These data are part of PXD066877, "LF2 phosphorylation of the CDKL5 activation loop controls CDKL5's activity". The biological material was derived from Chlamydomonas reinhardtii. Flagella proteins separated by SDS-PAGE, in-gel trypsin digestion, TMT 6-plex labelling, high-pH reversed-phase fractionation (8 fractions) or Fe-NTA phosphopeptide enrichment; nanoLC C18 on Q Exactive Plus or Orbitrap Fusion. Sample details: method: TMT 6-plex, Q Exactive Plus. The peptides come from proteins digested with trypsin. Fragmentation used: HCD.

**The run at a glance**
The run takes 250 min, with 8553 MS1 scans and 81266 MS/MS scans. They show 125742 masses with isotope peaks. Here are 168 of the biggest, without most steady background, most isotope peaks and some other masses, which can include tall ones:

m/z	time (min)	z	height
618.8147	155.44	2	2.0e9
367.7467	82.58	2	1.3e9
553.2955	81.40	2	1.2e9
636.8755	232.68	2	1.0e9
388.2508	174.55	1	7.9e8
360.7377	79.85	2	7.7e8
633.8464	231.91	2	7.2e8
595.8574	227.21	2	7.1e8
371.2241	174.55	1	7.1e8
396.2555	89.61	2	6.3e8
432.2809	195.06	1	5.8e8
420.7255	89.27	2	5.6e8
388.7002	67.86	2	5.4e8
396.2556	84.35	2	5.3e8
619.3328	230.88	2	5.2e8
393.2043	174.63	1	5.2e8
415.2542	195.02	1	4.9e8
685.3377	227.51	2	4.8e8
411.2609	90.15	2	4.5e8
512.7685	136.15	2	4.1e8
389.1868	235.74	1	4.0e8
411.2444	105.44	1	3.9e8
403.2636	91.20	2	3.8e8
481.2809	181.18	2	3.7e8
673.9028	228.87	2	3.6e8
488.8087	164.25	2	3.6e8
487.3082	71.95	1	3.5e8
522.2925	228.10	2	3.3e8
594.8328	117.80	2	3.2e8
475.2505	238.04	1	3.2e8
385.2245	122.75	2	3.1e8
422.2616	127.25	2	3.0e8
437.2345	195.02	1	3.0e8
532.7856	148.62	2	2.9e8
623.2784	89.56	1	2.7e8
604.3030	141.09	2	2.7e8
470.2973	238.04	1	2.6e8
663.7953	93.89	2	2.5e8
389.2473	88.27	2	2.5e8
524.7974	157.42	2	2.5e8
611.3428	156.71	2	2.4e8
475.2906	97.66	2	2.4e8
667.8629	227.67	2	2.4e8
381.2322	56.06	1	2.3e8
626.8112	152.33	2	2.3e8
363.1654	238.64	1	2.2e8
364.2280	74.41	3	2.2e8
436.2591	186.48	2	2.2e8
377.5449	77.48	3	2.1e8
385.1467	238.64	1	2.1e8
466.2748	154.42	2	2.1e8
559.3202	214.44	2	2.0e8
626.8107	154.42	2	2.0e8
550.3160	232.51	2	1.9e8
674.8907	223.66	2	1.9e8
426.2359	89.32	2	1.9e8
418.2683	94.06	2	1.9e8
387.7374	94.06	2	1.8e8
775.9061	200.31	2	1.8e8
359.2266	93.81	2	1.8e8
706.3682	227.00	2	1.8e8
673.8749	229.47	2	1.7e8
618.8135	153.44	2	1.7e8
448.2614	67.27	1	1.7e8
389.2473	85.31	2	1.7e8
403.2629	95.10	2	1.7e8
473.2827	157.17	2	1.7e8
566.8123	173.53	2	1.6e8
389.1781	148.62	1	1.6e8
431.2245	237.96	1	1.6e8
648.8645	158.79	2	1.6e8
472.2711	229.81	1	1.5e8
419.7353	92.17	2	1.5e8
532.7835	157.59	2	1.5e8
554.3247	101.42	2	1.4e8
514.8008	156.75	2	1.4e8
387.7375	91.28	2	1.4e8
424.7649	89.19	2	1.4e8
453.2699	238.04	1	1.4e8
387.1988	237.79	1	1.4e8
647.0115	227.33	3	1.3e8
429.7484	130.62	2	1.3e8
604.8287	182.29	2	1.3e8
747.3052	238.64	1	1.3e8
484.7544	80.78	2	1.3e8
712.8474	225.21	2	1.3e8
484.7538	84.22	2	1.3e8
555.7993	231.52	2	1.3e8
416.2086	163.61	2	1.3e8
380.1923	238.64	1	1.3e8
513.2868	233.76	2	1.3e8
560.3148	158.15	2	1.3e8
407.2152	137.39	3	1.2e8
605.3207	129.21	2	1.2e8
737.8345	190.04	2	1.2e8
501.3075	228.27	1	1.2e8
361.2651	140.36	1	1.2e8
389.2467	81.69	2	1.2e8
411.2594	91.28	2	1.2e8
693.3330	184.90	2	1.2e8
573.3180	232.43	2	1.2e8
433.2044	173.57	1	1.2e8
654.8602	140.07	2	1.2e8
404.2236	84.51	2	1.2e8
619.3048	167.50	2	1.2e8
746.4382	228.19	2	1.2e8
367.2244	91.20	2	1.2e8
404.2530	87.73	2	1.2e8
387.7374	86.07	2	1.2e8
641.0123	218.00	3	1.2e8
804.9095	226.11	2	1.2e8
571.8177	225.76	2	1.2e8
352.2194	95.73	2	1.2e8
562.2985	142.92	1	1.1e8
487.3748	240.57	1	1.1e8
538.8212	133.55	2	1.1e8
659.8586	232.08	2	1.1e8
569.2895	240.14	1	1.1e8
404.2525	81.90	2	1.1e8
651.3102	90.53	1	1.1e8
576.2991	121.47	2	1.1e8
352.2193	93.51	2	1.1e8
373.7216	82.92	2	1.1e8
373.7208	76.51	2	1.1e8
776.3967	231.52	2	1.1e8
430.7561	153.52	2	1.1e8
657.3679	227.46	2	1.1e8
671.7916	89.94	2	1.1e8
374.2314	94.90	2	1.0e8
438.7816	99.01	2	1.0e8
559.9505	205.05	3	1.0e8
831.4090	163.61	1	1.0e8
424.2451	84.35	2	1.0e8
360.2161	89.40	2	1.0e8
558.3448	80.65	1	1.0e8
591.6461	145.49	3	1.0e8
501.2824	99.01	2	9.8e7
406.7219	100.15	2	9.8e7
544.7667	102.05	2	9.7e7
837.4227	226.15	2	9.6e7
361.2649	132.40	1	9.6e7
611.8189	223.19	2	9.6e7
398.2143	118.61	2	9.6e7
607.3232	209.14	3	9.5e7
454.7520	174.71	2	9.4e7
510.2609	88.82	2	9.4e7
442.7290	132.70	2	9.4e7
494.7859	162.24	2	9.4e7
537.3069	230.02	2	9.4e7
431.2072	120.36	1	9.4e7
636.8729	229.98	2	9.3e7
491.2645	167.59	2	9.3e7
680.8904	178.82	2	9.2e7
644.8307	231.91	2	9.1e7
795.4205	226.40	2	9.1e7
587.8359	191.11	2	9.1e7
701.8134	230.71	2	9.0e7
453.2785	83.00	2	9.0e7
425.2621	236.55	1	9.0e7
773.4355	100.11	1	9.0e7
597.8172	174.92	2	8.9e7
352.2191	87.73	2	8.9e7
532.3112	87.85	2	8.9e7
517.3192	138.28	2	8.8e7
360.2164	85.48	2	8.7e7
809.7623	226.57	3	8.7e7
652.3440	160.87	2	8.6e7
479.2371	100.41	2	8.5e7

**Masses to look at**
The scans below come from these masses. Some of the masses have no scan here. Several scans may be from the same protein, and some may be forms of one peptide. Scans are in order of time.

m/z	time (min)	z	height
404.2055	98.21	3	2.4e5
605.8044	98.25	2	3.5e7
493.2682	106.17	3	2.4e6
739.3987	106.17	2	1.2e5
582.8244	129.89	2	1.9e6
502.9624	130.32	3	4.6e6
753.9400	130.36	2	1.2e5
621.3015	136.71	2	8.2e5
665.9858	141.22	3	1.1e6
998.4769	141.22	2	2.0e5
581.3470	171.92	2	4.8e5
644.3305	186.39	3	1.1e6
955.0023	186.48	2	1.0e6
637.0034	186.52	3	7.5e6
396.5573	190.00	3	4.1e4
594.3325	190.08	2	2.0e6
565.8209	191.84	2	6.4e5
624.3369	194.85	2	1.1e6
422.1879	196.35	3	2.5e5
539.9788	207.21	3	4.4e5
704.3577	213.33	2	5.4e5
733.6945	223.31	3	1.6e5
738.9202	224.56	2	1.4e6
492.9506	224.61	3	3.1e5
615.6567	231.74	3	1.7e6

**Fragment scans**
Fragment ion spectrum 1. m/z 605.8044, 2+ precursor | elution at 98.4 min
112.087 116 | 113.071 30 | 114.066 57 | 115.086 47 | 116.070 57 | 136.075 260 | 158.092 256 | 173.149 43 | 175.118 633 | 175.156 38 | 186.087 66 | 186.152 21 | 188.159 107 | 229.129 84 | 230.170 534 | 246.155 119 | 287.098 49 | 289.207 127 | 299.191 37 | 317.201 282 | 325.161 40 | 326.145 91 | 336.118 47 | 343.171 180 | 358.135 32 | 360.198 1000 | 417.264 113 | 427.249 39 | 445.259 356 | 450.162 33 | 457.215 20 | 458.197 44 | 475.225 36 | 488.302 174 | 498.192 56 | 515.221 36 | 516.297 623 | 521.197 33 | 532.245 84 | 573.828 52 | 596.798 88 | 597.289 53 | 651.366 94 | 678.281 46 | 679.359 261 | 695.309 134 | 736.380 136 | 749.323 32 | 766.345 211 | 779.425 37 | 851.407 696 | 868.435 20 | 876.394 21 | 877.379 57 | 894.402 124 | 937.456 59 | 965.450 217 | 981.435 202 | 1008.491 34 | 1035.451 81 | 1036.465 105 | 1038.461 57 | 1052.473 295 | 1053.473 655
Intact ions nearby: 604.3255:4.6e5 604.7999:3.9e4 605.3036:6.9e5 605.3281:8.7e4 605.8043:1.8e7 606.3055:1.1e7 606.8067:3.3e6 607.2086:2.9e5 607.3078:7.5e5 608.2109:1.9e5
What it could be:
* (tmt)-SQAYGDNAR, probability 99%
From: Uncharacterized protein (CHLRE_11g477100v5, A0A2K3D8F0)
Labelled peaks:
360.198 → y3+
851.407 → b6+
175.118 → y1+
516.297 → b3+
230.170 → whole tag
445.259 → b2+
317.201 → b1+
679.359 → b4+
136.075 → imm(Y)
158.092 → y1-NH3+
965.450 → b7+
766.345 → y7+
343.171 → y3-NH3+
488.302 → a3+
736.380 → b5+
695.309 → y6+
289.207 → a1+
894.402 → y8+
246.155 → y2+
112.087 → imm(R-NH3)
417.264 → a2+
651.366 → a4+
596.798 → parent-H2O++
229.129 → y2-NH3+
532.245 → y5+
186.087 → int NA
937.456 → a7+
877.379 → y8-NH3+
597.289 → parent-NH3++
287.098 → int GDN
336.118 → int YGD
678.281 → y6-NH3+
458.197 → y4-NH3+
427.249 → b2-H2O+
515.221 → y5-NH3+
475.225 → y4+
450.162 → int YGDN
358.135 → int GDNA
749.323 → y7-NH3+
876.394 → y8-H2O+
457.215 → y4-H2O+

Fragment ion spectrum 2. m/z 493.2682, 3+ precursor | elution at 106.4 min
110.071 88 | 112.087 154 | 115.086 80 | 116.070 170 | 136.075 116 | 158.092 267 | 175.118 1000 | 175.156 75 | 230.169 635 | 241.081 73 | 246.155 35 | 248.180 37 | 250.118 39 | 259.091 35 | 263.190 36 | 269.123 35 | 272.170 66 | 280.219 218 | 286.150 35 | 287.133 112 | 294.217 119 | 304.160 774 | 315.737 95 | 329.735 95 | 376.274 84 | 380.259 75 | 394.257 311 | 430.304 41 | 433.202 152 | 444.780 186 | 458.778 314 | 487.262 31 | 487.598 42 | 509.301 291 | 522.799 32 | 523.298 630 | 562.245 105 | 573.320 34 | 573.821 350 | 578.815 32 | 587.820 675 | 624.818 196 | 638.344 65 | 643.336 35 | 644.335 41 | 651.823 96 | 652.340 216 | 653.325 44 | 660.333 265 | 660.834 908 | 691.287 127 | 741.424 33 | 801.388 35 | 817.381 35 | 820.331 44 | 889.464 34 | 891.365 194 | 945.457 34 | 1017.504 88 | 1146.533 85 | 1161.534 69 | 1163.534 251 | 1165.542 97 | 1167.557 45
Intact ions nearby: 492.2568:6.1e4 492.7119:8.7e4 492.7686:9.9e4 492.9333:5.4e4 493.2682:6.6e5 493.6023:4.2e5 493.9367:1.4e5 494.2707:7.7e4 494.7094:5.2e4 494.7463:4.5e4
What it could be:
* (tmt)-K(tmt)AEEEEER, probability 99%
From: Cilia- and flagella-associated protein 157 (CHLRE_08g358528v5, A0A2K3DG57)
Labelled peaks:
175.118 → y1+
304.160 → y2+
587.820 → b6++
230.169 → whole tag
523.298 → b5++
458.778 → b4++
394.257 → b3++
158.092 → y1-NH3+
652.340 → b7++
891.365 → y7+
112.087 → imm(R-NH3)
433.202 → y3+
691.287 → y5+
294.217 → b1++
287.133 → y2-NH3+
562.245 → y4+
329.735 → b2++
241.081 → int EE-H2O
820.331 → y6+
487.598 → parent-H2O+++ iso1
259.091 → int EE
643.336 → b7-H2O++
286.150 → y2-H2O+
578.815 → b6-H2O++
487.262 → parent-H2O+++

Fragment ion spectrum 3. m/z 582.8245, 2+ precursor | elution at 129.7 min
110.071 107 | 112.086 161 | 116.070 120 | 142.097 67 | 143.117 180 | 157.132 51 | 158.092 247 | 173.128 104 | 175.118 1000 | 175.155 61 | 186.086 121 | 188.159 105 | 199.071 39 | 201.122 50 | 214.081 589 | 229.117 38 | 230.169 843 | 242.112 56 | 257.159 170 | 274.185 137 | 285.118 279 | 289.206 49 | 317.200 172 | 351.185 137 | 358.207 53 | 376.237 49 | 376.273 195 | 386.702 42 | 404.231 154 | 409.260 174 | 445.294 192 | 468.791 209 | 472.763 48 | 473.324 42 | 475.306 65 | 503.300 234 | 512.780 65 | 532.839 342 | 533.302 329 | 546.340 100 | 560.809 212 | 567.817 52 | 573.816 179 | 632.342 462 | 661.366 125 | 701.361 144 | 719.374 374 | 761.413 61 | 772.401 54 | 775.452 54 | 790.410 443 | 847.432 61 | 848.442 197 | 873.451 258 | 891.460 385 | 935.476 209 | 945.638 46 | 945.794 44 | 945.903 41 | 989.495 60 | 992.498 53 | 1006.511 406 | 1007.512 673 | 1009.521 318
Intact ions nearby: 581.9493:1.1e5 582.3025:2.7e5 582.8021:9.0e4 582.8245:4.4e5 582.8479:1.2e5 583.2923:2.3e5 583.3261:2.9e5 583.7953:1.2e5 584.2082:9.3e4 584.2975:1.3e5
What it could be:
* (tmt)-SSVESATVR, probability 99%
From: Uncharacterized protein (CHLRE_11g467580v5, A0A2K3D7D0)
Labelled peaks:
175.118 → y1+
230.169 → whole tag
632.342 → b4+
790.410 → b6+
891.460 → b7+
719.374 → b5+
533.302 → y5+
873.451 → b7-H2O+
158.092 → y1-NH3+
503.300 → b3+
848.442 → y8+
573.816 → parent-H2O++
317.200 → b1+
257.159 → y2-NH3+
112.086 → imm(R-NH3)
404.231 → b2+
701.361 → b5-H2O+
274.185 → y2+
173.128 → int TV-CO
475.306 → a3+
761.413 → y7+
772.401 → b6-H2O+
358.207 → y3-NH3+
201.122 → int TV
289.206 → a1+
376.237 → a2+
229.117 → int VE

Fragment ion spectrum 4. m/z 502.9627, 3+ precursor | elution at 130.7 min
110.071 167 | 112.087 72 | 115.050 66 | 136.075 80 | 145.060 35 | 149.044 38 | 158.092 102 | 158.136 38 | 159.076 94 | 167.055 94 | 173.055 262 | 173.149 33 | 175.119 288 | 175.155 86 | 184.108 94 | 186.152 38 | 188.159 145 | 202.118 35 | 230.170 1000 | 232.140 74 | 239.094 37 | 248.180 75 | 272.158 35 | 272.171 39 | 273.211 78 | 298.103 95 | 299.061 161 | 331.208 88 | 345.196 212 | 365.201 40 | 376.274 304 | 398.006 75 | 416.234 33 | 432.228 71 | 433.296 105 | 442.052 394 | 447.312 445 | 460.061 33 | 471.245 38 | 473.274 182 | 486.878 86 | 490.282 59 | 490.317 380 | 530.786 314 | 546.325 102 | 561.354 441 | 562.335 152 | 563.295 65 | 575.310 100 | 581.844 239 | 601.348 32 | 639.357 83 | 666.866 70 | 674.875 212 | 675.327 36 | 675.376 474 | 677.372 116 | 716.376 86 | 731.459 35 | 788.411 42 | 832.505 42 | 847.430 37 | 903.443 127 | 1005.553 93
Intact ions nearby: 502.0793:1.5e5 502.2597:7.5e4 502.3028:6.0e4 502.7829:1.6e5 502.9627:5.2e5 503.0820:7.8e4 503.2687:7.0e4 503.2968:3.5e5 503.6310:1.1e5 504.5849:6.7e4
What it could be:
* (tmt)-DAGK(tmt)DDAK(tmt), probability 90%
From: Cilia- and flagella-associated protein 157 (CHLRE_08g358528v5, A0A2K3DG57)
Labelled peaks:
230.170 → whole tag
447.312 → y2+
530.786 → b6++
376.274 → y1+
581.844 → y7++
345.196 → b1+
473.274 → b5++
562.335 → y3+
677.372 → y4+
546.325 → y6++
416.234 → b2+
601.348 → int AGK(tmt)D

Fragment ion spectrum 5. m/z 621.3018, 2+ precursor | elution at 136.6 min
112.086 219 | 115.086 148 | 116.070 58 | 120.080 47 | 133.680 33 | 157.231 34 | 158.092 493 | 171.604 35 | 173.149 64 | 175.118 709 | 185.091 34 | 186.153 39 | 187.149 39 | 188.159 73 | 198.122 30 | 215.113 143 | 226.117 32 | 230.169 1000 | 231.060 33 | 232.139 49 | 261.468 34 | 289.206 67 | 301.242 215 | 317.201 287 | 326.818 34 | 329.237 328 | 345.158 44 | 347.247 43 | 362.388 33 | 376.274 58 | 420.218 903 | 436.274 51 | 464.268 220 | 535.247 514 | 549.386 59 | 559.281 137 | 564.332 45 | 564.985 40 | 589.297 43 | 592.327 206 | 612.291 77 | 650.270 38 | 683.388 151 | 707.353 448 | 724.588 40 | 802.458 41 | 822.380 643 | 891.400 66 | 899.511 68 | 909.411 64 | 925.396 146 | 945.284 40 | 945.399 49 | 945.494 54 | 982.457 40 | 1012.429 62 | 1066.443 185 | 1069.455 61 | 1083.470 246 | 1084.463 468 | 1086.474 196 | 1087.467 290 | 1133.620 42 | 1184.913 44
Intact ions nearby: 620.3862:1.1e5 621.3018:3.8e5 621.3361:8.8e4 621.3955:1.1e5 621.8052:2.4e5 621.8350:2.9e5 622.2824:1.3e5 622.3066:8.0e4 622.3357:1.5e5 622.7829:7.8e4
What it could be:
* (tmt)-SFQDDSTGR, probability 99%
From: Endonuclease/exonuclease/phosphatase domain-containing protein (CHLRE_10g448950v5, A0A2K3DB15)
Labelled peaks:
230.169 → whole tag
420.218 → y4+
175.118 → y1+
822.380 → b5+
535.247 → y5+
158.092 → y1-NH3+
707.353 → b4+
317.201 → b1+
464.268 → b2+
112.086 → imm(R-NH3)
592.327 → b3+
925.396 → y8+
215.113 → y2-NH3+
612.291 → parent-H2O++
289.206 → a1+
891.400 → b6-H2O+
909.411 → b6+
436.274 → a2+
232.139 → y2+
120.080 → imm(F)
564.332 → a3+
650.270 → y6+
231.060 → int DD

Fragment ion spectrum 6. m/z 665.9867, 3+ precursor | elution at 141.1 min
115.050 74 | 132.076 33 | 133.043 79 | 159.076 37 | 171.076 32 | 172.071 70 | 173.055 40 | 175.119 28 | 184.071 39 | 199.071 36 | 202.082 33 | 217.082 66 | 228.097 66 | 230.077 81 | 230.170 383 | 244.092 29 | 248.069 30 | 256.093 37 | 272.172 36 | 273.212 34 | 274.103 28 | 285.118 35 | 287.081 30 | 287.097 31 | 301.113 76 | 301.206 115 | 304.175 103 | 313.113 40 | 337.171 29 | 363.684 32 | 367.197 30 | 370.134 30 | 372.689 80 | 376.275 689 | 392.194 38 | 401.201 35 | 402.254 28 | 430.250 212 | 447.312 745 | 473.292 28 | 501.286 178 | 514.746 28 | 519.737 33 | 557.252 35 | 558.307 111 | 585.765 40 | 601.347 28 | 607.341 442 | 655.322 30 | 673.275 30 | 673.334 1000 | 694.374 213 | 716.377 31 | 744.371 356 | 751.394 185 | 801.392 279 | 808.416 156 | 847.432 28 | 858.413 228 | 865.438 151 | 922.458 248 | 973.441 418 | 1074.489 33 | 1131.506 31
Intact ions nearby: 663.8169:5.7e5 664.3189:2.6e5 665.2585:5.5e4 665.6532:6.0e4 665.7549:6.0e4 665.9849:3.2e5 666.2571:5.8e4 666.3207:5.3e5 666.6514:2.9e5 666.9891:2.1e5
What it could be:
* (tmt)-AEAGDAGGDTGGGGSC(cam)AK(tmt), probability 99%
From: Uncharacterized protein (CHLRE_11g467580v5, A0A2K3D7D0)
Labelled peaks:
673.334 → b5+
447.312 → y2+
376.275 → y1+
607.341 → y3+
973.441 → b9+
230.170 → whole tag
744.371 → b6+
801.392 → b7+
922.458 → y8+
858.413 → b8+
694.374 → y4+
430.250 → b2+
751.394 → y5+
501.286 → b3+
808.416 → y6+
865.438 → y7+
301.206 → b1+
558.307 → b4+
304.175 → y3++
230.077 → int GGD
133.043 → imm(C(cam))
301.113 → int GDAG
115.050 → int GG
172.071 → int GGG
217.082 → int DT
173.055 → int GD
184.071 → int GGS-H2O
159.076 → int TG
256.093 → int GDT-H2O
199.071 → int DT-H2O
273.212 → a1+
202.082 → int GGS
1074.489 → b10+
1131.506 → b11+
716.377 → a6+
655.322 → b5-H2O+
248.069 → int SC(cam)
367.197 → y5-H2O++
244.092 → int AGD
473.292 → a3+
274.103 → int GDT
402.254 → a2+
847.432 → y7-H2O+

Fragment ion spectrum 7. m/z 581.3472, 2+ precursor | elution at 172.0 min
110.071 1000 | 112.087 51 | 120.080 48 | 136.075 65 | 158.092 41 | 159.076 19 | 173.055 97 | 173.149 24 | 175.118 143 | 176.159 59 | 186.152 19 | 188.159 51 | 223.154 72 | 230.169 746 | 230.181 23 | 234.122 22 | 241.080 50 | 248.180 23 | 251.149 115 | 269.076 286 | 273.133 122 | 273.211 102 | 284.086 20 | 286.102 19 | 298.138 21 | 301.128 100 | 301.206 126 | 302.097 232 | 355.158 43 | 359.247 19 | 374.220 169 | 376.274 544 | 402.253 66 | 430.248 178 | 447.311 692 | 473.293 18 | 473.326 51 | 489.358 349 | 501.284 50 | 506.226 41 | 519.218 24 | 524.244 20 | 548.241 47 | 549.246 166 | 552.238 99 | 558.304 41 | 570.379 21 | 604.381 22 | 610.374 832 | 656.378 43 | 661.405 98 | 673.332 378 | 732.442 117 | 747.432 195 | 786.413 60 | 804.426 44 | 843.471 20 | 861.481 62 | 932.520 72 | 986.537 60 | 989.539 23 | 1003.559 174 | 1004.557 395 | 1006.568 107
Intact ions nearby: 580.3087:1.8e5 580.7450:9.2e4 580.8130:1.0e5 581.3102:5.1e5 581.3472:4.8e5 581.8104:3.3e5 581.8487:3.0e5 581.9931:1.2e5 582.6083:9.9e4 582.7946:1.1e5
What it could be:
* (tmt)-AEAGDLK(tmt), probability 99%
From: Uncharacterized protein (CHLRE_09g405050v5, A0A2K3DCJ3)
Labelled peaks:
230.169 → whole tag
376.274 → y1+
673.332 → b5+
489.358 → y2+
430.248 → b2+
301.206 → b1+
732.442 → y5+
273.211 → a1+
661.405 → y4+
402.253 → a2+
861.481 → y6+
786.413 → b6+
501.284 → b3+
558.304 → b4+
604.381 → y3+
843.471 → y6-H2O+
359.247 → y1-NH3+
473.293 → a3+

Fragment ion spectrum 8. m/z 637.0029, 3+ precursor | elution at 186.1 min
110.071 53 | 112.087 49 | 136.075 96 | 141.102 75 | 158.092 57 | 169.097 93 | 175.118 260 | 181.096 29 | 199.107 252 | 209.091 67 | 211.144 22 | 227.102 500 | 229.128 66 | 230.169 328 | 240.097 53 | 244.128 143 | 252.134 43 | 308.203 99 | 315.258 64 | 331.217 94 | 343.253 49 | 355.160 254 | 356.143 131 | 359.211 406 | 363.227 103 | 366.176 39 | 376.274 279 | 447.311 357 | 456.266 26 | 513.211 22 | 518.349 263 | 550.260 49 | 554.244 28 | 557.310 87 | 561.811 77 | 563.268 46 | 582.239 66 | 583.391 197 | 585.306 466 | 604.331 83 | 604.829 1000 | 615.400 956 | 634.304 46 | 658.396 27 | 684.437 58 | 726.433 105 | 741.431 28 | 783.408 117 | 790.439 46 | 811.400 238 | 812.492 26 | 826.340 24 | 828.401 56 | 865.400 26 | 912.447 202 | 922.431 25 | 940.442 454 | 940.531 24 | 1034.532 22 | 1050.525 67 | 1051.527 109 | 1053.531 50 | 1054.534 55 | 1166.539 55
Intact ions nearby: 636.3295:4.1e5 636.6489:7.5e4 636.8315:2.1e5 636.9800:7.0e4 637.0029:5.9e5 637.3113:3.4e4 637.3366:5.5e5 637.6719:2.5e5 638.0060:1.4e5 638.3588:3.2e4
What it could be:
* (tmt)-EPEPEEPEQPAAK(tmt), probability 99%
From: Uncharacterized protein (CHLRE_11g477100v5, A0A2K3D8F0)
Labelled peaks:
615.400 → y4+
227.102 → int PE
585.306 → b3+
940.442 → b6+
359.211 → b1+
447.311 → y2+
230.169 → whole tag
376.274 → y1+
518.349 → y3+
355.160 → int PEQ
199.107 → int PE-CO
811.400 → b5+
912.447 → a6+
356.143 → int EPE
783.408 → a5+
726.433 → y5-NH3+
308.203 → y4++
331.217 → a1+
169.097 → int PA
557.310 → a3+
141.102 → int PA-CO
209.091 → int PE-H2O
582.239 → int PEPEE
1166.539 → b8+
456.266 → b2+
922.431 → b6-H2O+

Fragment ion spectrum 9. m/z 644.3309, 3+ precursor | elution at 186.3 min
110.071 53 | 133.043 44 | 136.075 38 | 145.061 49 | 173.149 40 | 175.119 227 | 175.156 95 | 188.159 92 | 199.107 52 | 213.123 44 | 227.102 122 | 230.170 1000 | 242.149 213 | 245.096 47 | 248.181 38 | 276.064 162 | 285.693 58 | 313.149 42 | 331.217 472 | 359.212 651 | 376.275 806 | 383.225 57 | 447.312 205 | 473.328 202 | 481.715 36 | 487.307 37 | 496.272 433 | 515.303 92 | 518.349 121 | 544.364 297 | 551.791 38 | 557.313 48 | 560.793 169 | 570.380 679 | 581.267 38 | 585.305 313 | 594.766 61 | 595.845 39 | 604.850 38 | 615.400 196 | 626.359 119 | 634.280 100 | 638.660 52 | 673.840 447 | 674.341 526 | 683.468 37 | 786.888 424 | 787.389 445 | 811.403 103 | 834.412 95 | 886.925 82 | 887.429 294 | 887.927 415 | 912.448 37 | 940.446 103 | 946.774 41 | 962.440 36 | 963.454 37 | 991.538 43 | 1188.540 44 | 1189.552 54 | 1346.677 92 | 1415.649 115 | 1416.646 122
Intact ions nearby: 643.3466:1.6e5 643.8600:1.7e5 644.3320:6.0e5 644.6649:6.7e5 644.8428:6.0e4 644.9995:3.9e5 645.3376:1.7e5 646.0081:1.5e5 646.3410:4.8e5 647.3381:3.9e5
Relative to scan 8, this peptide measures about 21.98 Da heavier. Shared peaks include that scan's b1+, b3+, b5+, b6+, y1+, y2+, y3+ and y4+.
What it could be:
* (tmt)-EPEPEEPEQPAAK(tmt) with a sodium ion in place of a proton (+21.982 Da) (unlocalised), probability 90%
From: Uncharacterized protein (CHLRE_11g477100v5, A0A2K3D8F0)
Labelled peaks:
230.170 → whole tag
376.275 → y1+
359.212 → b1+
674.341 → y10++ iso1
331.217 → a1+
673.840 → y10++
787.389 → y12++ iso1
496.272 → y7++
786.888 → y12++
585.305 → b3+
447.312 → y2+
615.400 → y4+
560.793 → y8++
227.102 → int PE
518.349 → y3+
940.446 → b6+
811.403 → b5+
1346.677 → y10+
199.107 → int PE-CO
638.660 → parent-NH3+++
557.313 → a3+
991.538 → y7+
551.791 → y8-H2O++
912.448 → a6+

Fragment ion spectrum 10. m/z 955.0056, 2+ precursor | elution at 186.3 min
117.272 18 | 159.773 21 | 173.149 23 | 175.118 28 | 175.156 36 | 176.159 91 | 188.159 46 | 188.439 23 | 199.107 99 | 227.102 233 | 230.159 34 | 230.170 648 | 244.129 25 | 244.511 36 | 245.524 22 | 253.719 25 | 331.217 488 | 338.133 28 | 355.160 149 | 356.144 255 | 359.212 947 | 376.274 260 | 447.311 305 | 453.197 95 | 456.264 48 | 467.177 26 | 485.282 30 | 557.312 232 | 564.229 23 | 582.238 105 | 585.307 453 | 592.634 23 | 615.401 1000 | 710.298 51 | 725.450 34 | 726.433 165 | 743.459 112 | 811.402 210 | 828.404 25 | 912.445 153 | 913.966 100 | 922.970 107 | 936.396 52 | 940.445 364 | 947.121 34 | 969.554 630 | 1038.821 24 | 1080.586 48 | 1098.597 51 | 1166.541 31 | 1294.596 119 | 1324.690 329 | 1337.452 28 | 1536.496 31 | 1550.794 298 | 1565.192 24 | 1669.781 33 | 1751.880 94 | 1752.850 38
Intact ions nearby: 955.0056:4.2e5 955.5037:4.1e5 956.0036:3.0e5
The same neutral mass as scan 8, at another charge and at about the same time. Shared peaks include that scan's b2+, b3+, b5+, b6+, b8+, y1+, y2+ and y4+.
What it could be:
* (tmt)-EPEPEEPEQPAAK(tmt), probability 99%
From: Uncharacterized protein (CHLRE_11g477100v5, A0A2K3D8F0)
Labelled peaks:
615.401 → y4+
359.212 → b1+
230.170 → whole tag
969.554 → y7+
331.217 → a1+
585.307 → b3+
940.445 → b6+
1324.690 → y10+
447.311 → y2+
1550.794 → y12+
376.274 → y1+
356.144 → int EPE
227.102 → int PE
557.312 → a3+
811.402 → b5+
726.433 → y5-NH3+
912.445 → a6+
355.160 → int PEQ
1294.596 → b9+
743.459 → y5+
582.238 → int PEPEE
199.107 → int PE-CO
453.197 → int PEPE
1098.597 → y8+
710.298 → int PEEPEQ
456.264 → b2+
1080.586 → y8-H2O+
1166.541 → b8+
485.282 → y7++
338.133 → int EPE-H2O

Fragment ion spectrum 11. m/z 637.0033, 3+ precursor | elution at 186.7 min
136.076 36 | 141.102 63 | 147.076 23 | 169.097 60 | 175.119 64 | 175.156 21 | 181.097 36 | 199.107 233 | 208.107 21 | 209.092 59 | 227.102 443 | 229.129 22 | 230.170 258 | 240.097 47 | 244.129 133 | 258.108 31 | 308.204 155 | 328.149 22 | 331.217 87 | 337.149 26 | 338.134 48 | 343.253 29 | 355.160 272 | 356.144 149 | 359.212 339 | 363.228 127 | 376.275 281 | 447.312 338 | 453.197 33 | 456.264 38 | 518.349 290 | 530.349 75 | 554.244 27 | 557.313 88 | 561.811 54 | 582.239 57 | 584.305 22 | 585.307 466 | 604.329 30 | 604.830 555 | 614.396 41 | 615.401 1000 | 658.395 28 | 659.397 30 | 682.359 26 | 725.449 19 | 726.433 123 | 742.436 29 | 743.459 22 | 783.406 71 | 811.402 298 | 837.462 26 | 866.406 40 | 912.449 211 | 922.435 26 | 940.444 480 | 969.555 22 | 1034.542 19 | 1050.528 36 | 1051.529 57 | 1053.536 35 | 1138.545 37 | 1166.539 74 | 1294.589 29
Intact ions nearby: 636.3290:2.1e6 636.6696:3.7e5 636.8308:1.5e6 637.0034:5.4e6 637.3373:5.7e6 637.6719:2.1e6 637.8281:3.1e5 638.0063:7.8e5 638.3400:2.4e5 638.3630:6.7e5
Same precursor as scan 8. The peaks in common include that scan's b5+, b6+, b8+, y1+, y2+, y3+, y4+ and y4++.
What it could be:
* (tmt)-EPEPEEPEQPAAK(tmt), probability 99%
From: Uncharacterized protein (CHLRE_11g477100v5, A0A2K3D8F0)
Labelled peaks:
615.401 → y4+
940.444 → b6+
585.307 → b3+
227.102 → int PE
359.212 → b1+
447.312 → y2+
811.402 → b5+
518.349 → y3+
376.275 → y1+
355.160 → int PEQ
230.170 → whole tag
199.107 → int PE-CO
912.449 → a6+
308.204 → y4++
356.144 → int EPE
726.433 → y5-NH3+
557.313 → a3+
331.217 → a1+
1166.539 → b8+
783.406 → a5+
141.102 → int PA-CO
169.097 → int PA
209.092 → int PE-H2O
582.239 → int PEPEE
338.134 → int EPE-H2O
240.097 → int EQ-H2O
456.264 → b2+
1138.545 → a8+
453.197 → int PEPE
258.108 → int EQ
1294.589 → b9+
922.435 → b6-H2O+
682.359 → b4+
337.149 → int PEQ-H2O
743.459 → y5+
969.555 → y7+

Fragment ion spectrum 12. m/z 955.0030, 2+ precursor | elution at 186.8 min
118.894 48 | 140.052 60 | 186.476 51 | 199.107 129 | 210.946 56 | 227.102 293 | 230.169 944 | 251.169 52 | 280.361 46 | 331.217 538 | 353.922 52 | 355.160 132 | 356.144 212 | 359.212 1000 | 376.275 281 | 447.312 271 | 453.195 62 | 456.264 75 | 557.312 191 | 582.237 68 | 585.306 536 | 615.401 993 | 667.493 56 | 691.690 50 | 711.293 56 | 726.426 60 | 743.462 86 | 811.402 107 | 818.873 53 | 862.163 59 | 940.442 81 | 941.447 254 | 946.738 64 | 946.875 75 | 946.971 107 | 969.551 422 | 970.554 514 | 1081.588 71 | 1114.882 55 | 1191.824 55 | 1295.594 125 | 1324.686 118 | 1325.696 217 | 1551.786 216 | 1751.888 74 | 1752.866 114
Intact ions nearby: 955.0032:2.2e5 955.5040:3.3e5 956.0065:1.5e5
Same neutral mass as scan 11, in a different charge state and at about the same time. Recurring here: that scan's b3+, b5+, b6+, y1+, y2+, y4+, y5+ and y7+.
What it could be:
* (tmt)-EPEPEEPEQPAAK(tmt), probability 99%
From: Uncharacterized protein (CHLRE_11g477100v5, A0A2K3D8F0)
Labelled peaks:
359.212 → b1+
615.401 → y4+
230.169 → whole tag
331.217 → a1+
585.306 → b3+
970.554 → y7+ iso1
969.551 → y7+
227.102 → int PE
376.275 → y1+
447.312 → y2+
356.144 → int EPE
557.312 → a3+
355.160 → int PEQ
199.107 → int PE-CO
1324.686 → y10+
811.402 → b5+
743.462 → y5+
940.442 → b6+
456.264 → b2+
582.237 → int PEPEE
453.195 → int PEPE
726.426 → y5-NH3+

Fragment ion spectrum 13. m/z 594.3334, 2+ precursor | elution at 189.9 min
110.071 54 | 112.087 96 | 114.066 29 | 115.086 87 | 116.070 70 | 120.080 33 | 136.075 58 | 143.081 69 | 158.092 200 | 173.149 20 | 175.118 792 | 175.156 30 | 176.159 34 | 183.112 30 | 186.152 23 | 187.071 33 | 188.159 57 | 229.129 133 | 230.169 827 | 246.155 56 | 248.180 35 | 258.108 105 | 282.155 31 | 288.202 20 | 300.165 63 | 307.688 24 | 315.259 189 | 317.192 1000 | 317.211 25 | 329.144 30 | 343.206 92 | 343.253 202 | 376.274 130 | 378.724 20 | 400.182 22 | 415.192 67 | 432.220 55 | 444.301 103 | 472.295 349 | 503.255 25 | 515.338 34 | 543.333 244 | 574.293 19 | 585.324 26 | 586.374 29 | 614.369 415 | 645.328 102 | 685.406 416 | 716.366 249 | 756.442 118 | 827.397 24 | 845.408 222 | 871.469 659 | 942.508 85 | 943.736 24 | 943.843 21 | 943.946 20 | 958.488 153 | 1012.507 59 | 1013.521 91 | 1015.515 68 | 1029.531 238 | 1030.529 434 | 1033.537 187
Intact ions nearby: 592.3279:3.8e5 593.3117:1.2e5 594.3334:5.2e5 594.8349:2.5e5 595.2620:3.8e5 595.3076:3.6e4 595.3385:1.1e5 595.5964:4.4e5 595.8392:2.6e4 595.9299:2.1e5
What it could be:
* (tmt)-LEAAAADAAR, probability 99%
From: Uncharacterized protein (CHLRE_11g467580v5, A0A2K3D7D0)
Labelled peaks:
317.192 → y3+
230.169 → whole tag
175.118 → y1+
871.469 → b7+
685.406 → b5+
614.369 → b4+
472.295 → b2+
716.366 → y8+
543.333 → b3+
845.408 → y9+
343.253 → b1+
158.092 → y1-NH3+
315.259 → a1+
229.129 → y2-NH3+
756.442 → b6+
258.108 → int AAD
444.301 → a2+
645.328 → y7+
112.087 → imm(R-NH3)
115.086 → int AA-CO
942.508 → b8+
143.081 → int AA
415.192 → y4-NH3+
300.165 → y3-NH3+
246.155 → y2+
432.220 → y4+
515.338 → a3+
187.071 → int AD
329.144 → int AAAD
586.374 → a4+
585.324 → parent-H2O++
503.255 → y5+
827.397 → y9-H2O+
574.293 → y6+

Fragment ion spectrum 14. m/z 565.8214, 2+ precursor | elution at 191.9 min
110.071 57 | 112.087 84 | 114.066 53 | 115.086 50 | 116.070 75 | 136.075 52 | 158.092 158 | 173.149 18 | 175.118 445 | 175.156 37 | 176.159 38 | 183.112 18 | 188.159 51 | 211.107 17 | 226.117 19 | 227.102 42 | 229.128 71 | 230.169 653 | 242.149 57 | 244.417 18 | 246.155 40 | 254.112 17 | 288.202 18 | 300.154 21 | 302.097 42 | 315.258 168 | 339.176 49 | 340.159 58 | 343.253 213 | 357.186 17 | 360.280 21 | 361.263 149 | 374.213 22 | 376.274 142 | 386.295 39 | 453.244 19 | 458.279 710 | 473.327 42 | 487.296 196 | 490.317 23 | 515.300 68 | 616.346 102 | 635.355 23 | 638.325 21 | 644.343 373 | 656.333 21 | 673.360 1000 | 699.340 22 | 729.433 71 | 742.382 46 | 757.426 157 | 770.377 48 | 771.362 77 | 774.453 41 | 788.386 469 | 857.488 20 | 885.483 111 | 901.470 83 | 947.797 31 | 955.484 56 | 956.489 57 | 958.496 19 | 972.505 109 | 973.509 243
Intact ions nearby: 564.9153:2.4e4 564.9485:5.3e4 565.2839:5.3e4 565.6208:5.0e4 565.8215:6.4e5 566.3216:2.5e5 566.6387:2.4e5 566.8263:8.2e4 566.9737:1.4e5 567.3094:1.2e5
What it could be:
* (tmt)-LN(deam)GELQAR, probability 99%
From: Uncharacterized protein (CHLRE_11g467580v5, A0A2K3D7D0)
Labelled peaks:
673.360 → y6+
458.279 → b2+
230.169 → whole tag
788.386 → y7+
175.118 → y1+
644.343 → b4+
343.253 → b1+
487.296 → y4+
315.258 → a1+
158.092 → y1-NH3+
757.426 → b5+
885.483 → b6+
616.346 → a4+
112.087 → imm(R-NH3)
771.362 → y7-NH3+
729.433 → a5+
229.128 → y2-NH3+
515.300 → b3+
242.149 → int LQ
770.377 → y7-H2O+
302.097 → int N(deam)GE
246.155 → y2+
374.213 → y3+
300.154 → int GEL
656.333 → y6-NH3+
857.488 → a6+
357.186 → y3-NH3+

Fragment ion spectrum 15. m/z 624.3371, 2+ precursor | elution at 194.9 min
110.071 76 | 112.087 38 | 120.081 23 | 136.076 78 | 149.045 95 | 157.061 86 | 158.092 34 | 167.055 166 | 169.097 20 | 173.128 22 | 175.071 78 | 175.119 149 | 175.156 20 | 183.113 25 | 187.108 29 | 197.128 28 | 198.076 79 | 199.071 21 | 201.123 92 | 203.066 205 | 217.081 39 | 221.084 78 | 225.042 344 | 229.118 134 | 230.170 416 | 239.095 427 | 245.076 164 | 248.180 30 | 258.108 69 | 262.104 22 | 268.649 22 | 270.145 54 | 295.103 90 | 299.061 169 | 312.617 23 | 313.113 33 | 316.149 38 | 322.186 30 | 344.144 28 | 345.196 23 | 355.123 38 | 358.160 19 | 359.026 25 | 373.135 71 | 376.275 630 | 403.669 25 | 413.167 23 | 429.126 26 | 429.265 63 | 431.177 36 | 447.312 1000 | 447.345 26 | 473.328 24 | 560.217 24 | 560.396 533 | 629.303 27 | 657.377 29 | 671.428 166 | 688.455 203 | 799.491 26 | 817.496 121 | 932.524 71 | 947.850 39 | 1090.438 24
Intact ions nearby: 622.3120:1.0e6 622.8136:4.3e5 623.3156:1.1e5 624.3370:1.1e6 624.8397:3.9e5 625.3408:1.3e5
What it could be:
* SDLDEQLAK(tmt), probability 99%
From: Uncharacterized protein (CHLRE_11g467580v5, A0A2K3D7D0)
Labelled peaks:
447.312 → y2+
376.275 → y1+
560.396 → y3+
230.170 → whole tag
203.066 → b2+
688.455 → y4+
671.428 → y4-NH3+
245.076 → int DE
229.118 → int DL
817.496 → y5+
201.123 → int DL-CO
175.071 → a2+
932.524 → y6+
373.135 → int DEQ
258.108 → int EQ
217.081 → int DE-CO
355.123 → int DEQ-H2O
316.149 → b3+
431.177 → b4+
344.144 → int DLD
799.491 → y5-H2O+
560.217 → b5+
413.167 → b4-H2O+
358.160 → int LDE

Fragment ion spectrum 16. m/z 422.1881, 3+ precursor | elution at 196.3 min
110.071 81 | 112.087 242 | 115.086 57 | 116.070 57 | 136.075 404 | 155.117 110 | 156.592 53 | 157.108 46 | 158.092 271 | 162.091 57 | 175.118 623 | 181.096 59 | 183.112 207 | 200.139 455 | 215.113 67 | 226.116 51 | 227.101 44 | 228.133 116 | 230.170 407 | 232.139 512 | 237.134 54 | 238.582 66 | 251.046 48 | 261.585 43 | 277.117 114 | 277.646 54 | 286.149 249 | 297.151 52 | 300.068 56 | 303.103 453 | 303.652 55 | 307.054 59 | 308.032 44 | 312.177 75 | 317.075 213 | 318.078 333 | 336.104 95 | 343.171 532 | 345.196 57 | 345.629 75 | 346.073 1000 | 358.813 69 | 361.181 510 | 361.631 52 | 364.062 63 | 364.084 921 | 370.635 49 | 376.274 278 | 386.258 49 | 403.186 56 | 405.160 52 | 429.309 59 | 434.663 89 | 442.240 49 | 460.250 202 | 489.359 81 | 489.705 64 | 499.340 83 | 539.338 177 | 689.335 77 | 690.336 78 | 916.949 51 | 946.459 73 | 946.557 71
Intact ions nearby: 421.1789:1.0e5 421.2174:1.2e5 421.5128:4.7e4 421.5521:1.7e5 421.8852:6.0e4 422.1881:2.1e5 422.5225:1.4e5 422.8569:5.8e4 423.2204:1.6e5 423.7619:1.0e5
What it could be: unknown

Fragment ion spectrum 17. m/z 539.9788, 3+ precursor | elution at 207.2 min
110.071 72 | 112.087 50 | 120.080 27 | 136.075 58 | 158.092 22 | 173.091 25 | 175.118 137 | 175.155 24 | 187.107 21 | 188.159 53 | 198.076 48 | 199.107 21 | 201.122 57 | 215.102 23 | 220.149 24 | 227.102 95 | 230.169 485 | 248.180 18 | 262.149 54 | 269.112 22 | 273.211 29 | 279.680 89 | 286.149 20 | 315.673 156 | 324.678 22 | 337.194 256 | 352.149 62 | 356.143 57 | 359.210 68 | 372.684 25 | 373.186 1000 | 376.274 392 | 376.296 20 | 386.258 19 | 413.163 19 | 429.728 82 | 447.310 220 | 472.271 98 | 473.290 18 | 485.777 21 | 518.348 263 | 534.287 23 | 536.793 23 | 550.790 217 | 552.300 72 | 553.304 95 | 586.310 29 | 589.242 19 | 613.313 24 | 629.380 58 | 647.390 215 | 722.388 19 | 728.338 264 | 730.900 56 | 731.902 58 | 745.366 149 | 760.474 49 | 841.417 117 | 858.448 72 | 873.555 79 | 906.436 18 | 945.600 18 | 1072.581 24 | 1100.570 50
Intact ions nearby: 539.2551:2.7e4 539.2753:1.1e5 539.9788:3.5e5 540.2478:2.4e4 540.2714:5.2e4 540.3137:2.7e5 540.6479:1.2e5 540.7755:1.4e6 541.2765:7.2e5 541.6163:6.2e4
What it could be:
* (tmt)-ERDDLIEAAK(tmt), probability 99%
From: Protein FAM184A/B N-terminal domain-containing protein (CHLRE_12g502700v5, A0A2K3D349)
Labelled peaks:
373.186 → b4++
230.169 → whole tag
376.274 → y1+
728.338 → b4-NH3+
518.348 → y3+
447.310 → y2+
550.790 → b7++
647.390 → y4+
315.673 → b3++
745.366 → b4+
841.417 → b5-NH3+
429.728 → b5++
873.555 → y6+
858.448 → b5+
359.210 → b1+
629.380 → y4-H2O+
1100.570 → b7+
112.087 → imm(R-NH3)
760.474 → y5+
586.310 → b8++
613.313 → b3-NH3+
1072.581 → a7+

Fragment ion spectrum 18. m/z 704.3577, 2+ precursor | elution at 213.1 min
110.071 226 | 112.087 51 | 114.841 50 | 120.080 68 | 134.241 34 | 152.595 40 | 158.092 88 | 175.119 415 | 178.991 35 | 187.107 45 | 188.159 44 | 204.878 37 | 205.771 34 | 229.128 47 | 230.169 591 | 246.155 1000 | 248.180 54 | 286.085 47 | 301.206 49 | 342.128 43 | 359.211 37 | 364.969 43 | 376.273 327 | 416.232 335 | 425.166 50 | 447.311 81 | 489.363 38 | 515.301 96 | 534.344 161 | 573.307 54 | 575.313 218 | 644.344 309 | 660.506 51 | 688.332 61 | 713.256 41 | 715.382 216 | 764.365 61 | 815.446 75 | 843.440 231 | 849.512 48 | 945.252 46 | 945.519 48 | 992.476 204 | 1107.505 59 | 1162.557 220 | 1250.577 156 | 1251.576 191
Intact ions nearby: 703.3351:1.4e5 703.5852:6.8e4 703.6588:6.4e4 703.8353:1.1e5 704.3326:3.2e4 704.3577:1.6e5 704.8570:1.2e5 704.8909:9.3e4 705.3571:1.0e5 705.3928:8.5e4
What it could be:
* (tmt)-ADVEAQFGDAR, probability 98%
From: Protein FAM184A/B N-terminal domain-containing protein (CHLRE_12g502700v5, A0A2K3D349)
Labelled peaks:
246.155 → y2+
230.169 → whole tag
175.119 → y1+
416.232 → b2+
644.344 → b4+
843.440 → b6+
1162.557 → b9+
715.382 → b5+
992.476 → y9+
515.301 → b3+
158.092 → y1-NH3+
815.446 → a6+
120.080 → imm(F)
764.365 → y7+
1107.505 → y10+
112.087 → imm(R-NH3)
301.206 → b1+
229.128 → y2-NH3+

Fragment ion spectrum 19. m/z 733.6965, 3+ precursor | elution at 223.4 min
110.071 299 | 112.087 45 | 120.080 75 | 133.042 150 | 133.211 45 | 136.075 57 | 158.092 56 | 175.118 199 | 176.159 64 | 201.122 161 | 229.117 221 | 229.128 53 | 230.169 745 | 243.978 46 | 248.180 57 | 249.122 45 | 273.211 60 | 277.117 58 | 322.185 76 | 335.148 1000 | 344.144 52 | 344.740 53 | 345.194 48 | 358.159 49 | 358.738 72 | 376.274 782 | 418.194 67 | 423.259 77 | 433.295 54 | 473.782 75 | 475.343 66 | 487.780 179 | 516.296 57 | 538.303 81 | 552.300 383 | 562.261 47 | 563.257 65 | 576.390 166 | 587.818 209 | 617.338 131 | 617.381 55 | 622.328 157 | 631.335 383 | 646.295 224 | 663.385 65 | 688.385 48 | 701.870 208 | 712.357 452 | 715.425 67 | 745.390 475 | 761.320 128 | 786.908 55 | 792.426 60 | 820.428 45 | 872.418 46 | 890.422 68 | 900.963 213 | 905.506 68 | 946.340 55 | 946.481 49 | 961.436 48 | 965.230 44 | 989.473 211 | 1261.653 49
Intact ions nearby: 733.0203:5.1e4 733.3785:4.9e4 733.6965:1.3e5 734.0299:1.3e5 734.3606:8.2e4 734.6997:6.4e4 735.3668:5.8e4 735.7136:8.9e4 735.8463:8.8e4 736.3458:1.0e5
What it could be:
* (tmt)-K(tmt)EEEEASIDM(ox)LDC(cam)R, probability 99%
From: tRNA-binding domain-containing protein (CHLRE_03g145967v5, A0A2K3DVD7)
Labelled peaks:
335.148 → y2+
230.169 → whole tag
745.390 → b9++
712.357 → parent-CH4SO+++
552.300 → b5++
631.335 → b7++
646.295 → y5-CH4SO+
587.818 → b6++
175.118 → y1+
487.780 → b4++
622.328 → b7-H2O++
133.042 → imm(C(cam))
761.320 → y6-CH4SO+
423.259 → b3++
358.738 → b2++
563.257 → y4+
158.092 → y1-NH3+
1261.653 → b7+
961.436 → y8-CH4SO+
112.087 → imm(R-NH3)

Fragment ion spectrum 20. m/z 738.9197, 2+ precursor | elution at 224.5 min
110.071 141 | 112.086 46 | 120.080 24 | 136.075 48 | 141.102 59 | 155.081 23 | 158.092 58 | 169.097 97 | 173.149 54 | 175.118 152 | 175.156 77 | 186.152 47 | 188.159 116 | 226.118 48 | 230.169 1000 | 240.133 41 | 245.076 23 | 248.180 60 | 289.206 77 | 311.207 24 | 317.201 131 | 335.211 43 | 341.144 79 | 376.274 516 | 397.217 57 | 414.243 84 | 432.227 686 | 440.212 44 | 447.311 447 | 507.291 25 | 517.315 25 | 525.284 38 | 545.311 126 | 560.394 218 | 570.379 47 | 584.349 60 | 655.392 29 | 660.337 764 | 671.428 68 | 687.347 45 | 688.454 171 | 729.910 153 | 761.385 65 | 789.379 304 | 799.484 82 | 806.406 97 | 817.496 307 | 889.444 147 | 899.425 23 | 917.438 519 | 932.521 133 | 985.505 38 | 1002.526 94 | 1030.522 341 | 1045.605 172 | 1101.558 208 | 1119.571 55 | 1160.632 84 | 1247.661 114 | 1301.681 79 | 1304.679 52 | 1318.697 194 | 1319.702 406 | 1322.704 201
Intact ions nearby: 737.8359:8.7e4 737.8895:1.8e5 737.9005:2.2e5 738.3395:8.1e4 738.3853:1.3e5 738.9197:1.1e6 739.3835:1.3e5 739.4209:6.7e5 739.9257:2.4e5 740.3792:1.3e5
Compared with scan 15, the neutral mass is about 229.17 Da heavier. Shared peaks include scan 15's y1+, y2+, y3+, y4+, y5+ and y6+. Shifted by that mass: scan 15's b2+ to 432.227, b3+ to 545.311, b4+ to 660.337, b5+ to 789.379.
What it could be:
* (tmt)-SDLDEQLAK(tmt), probability 99%
From: Uncharacterized protein (CHLRE_11g467580v5, A0A2K3D7D0)
Labelled peaks:
230.169 → whole tag
660.337 → b4+
432.227 → b2+
917.438 → b6+
376.274 → y1+
447.311 → y2+
1030.522 → b7+
817.496 → y5+
789.379 → b5+
560.394 → y3+
1101.558 → b8+
1045.605 → y7+
688.454 → y4+
729.910 → parent-H2O++
889.444 → a6+
932.521 → y6+
317.201 → b1+
545.311 → b3+
1002.526 → a7+
1160.632 → y8+
799.484 → y5-H2O+
289.206 → a1+
671.428 → y4-NH3+
761.385 → a5+
517.315 → a3+
245.076 → int DE
899.425 → b6-H2O+

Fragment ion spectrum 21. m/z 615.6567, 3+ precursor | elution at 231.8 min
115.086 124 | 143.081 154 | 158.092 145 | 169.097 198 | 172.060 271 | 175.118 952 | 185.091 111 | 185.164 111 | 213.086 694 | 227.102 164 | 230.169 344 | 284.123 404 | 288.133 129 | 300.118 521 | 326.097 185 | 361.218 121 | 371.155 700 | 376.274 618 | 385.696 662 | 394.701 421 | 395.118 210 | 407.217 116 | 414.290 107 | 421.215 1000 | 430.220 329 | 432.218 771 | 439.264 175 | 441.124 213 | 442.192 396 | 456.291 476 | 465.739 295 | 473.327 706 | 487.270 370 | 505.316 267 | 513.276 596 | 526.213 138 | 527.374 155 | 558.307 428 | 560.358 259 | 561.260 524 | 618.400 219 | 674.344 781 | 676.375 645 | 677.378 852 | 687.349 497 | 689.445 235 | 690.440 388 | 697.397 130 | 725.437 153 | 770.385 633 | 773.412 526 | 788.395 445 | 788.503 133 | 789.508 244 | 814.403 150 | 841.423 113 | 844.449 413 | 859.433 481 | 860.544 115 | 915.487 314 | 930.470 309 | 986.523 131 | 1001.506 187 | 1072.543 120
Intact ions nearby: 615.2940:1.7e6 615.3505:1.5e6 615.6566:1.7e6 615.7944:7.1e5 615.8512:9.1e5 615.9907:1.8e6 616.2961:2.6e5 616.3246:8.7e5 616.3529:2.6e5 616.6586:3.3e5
What it could be:
* (tmt)-EQAETAAAAVIEGAER, probability 99%
From: Uncharacterized protein (CHLRE_11g467580v5, A0A2K3D7D0)
Labelled peaks:
175.118 → y1+
674.344 → y6+
432.218 → y4+
770.385 → b5-H2O+
773.412 → y7+
561.260 → y5+
687.349 → b4+
859.433 → b6+
788.395 → b5+
558.307 → b3+
844.449 → y8+
487.270 → b2+
230.169 → whole tag
915.487 → y9+
930.470 → b7+
1001.506 → b8+
158.092 → y1-NH3+
986.523 → y10+
1072.543 → b9+
841.423 → b6-H2O+

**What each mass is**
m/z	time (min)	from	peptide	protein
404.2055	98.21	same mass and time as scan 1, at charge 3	(tmt)-SQAYGDNAR	Uncharacterized protein (A0A2K3D8F0)
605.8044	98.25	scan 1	(tmt)-SQAYGDNAR	Uncharacterized protein (A0A2K3D8F0)
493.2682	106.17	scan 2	(tmt)-K(tmt)AEEEEER	Cilia- and flagella-associated protein 157 (A0A2K3DG57)
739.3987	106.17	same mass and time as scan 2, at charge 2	(tmt)-K(tmt)AEEEEER	Cilia- and flagella-associated protein 157 (A0A2K3DG57)
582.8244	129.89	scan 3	(tmt)-SSVESATVR	Uncharacterized protein (A0A2K3D7D0)
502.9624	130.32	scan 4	(tmt)-DAGK(tmt)DDAK(tmt)	Cilia- and flagella-associated protein 157 (A0A2K3DG57)
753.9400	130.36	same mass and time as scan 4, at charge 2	(tmt)-DAGK(tmt)DDAK(tmt)	Cilia- and flagella-associated protein 157 (A0A2K3DG57)
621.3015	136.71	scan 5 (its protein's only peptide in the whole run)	(tmt)-SFQDDSTGR	Endonuclease/exonuclease/phosphatase domain-containing protein (A0A2K3DB15) (rests on one peptide)
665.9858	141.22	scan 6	(tmt)-AEAGDAGGDTGGGGSC(cam)AK(tmt)	Uncharacterized protein (A0A2K3D7D0)
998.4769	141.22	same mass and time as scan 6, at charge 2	(tmt)-AEAGDAGGDTGGGGSC(cam)AK(tmt)	Uncharacterized protein (A0A2K3D7D0)
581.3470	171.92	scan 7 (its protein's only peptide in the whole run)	(tmt)-AEAGDLK(tmt)	Uncharacterized protein (A0A2K3DCJ3) (rests on one peptide)
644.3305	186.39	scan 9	(tmt)-EPEPEEPEQPAAK(tmt) with a sodium ion in place of a proton (+21.982 Da); the site is not settled	Uncharacterized protein (A0A2K3D8F0)
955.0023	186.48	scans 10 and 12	(tmt)-EPEPEEPEQPAAK(tmt)	Uncharacterized protein (A0A2K3D8F0)
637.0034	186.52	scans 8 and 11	(tmt)-EPEPEEPEQPAAK(tmt)	Uncharacterized protein (A0A2K3D8F0)
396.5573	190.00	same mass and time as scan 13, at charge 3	(tmt)-LEAAAADAAR	Uncharacterized protein (A0A2K3D7D0)
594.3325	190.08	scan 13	(tmt)-LEAAAADAAR	Uncharacterized protein (A0A2K3D7D0)
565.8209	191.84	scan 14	(tmt)-LN(deam)GELQAR	Uncharacterized protein (A0A2K3D7D0)
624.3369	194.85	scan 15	SDLDEQLAK(tmt)	Uncharacterized protein (A0A2K3D7D0)
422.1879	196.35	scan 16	not assigned	-
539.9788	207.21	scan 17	(tmt)-ERDDLIEAAK(tmt)	Protein FAM184A/B N-terminal domain-containing protein (A0A2K3D349)
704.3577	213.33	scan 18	(tmt)-ADVEAQFGDAR	Protein FAM184A/B N-terminal domain-containing protein (A0A2K3D349)
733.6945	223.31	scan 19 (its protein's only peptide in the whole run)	(tmt)-K(tmt)EEEEASIDM(ox)LDC(cam)R	tRNA-binding domain-containing protein (A0A2K3DVD7) (rests on one peptide)
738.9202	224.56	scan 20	(tmt)-SDLDEQLAK(tmt)	Uncharacterized protein (A0A2K3D7D0)
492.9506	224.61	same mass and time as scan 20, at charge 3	(tmt)-SDLDEQLAK(tmt)	Uncharacterized protein (A0A2K3D7D0)
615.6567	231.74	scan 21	(tmt)-EQAETAAAAVIEGAER	Uncharacterized protein (A0A2K3D7D0)

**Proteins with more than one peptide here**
- Scans 1, 8, 9, 10, 11 and 12: 2 peptides of Uncharacterized protein (CHLRE_11g477100v5, A0A2K3D8F0). These scans cover residues 132-144 and 469-477 of its 574 residues.
- Scans 2 and 4: 2 peptides of Cilia- and flagella-associated protein 157 (CHLRE_08g358528v5, A0A2K3DG57). These scans cover residues 12-27 of its 697 residues.
- Scans 3, 6, 13, 14, 15, 20 and 21: 6 peptides of Uncharacterized protein (CHLRE_11g467580v5, A0A2K3D7D0). These scans cover residues 471-479, 730-745, 763-771, 1026-1043, 1077-1086 and 2435-2442 of its 2613 residues.
- Scans 17 and 18: 2 peptides of Protein FAM184A/B N-terminal domain-containing protein (CHLRE_12g502700v5, A0A2K3D349). These scans cover residues 213-223 and 461-470 of its 1091 residues.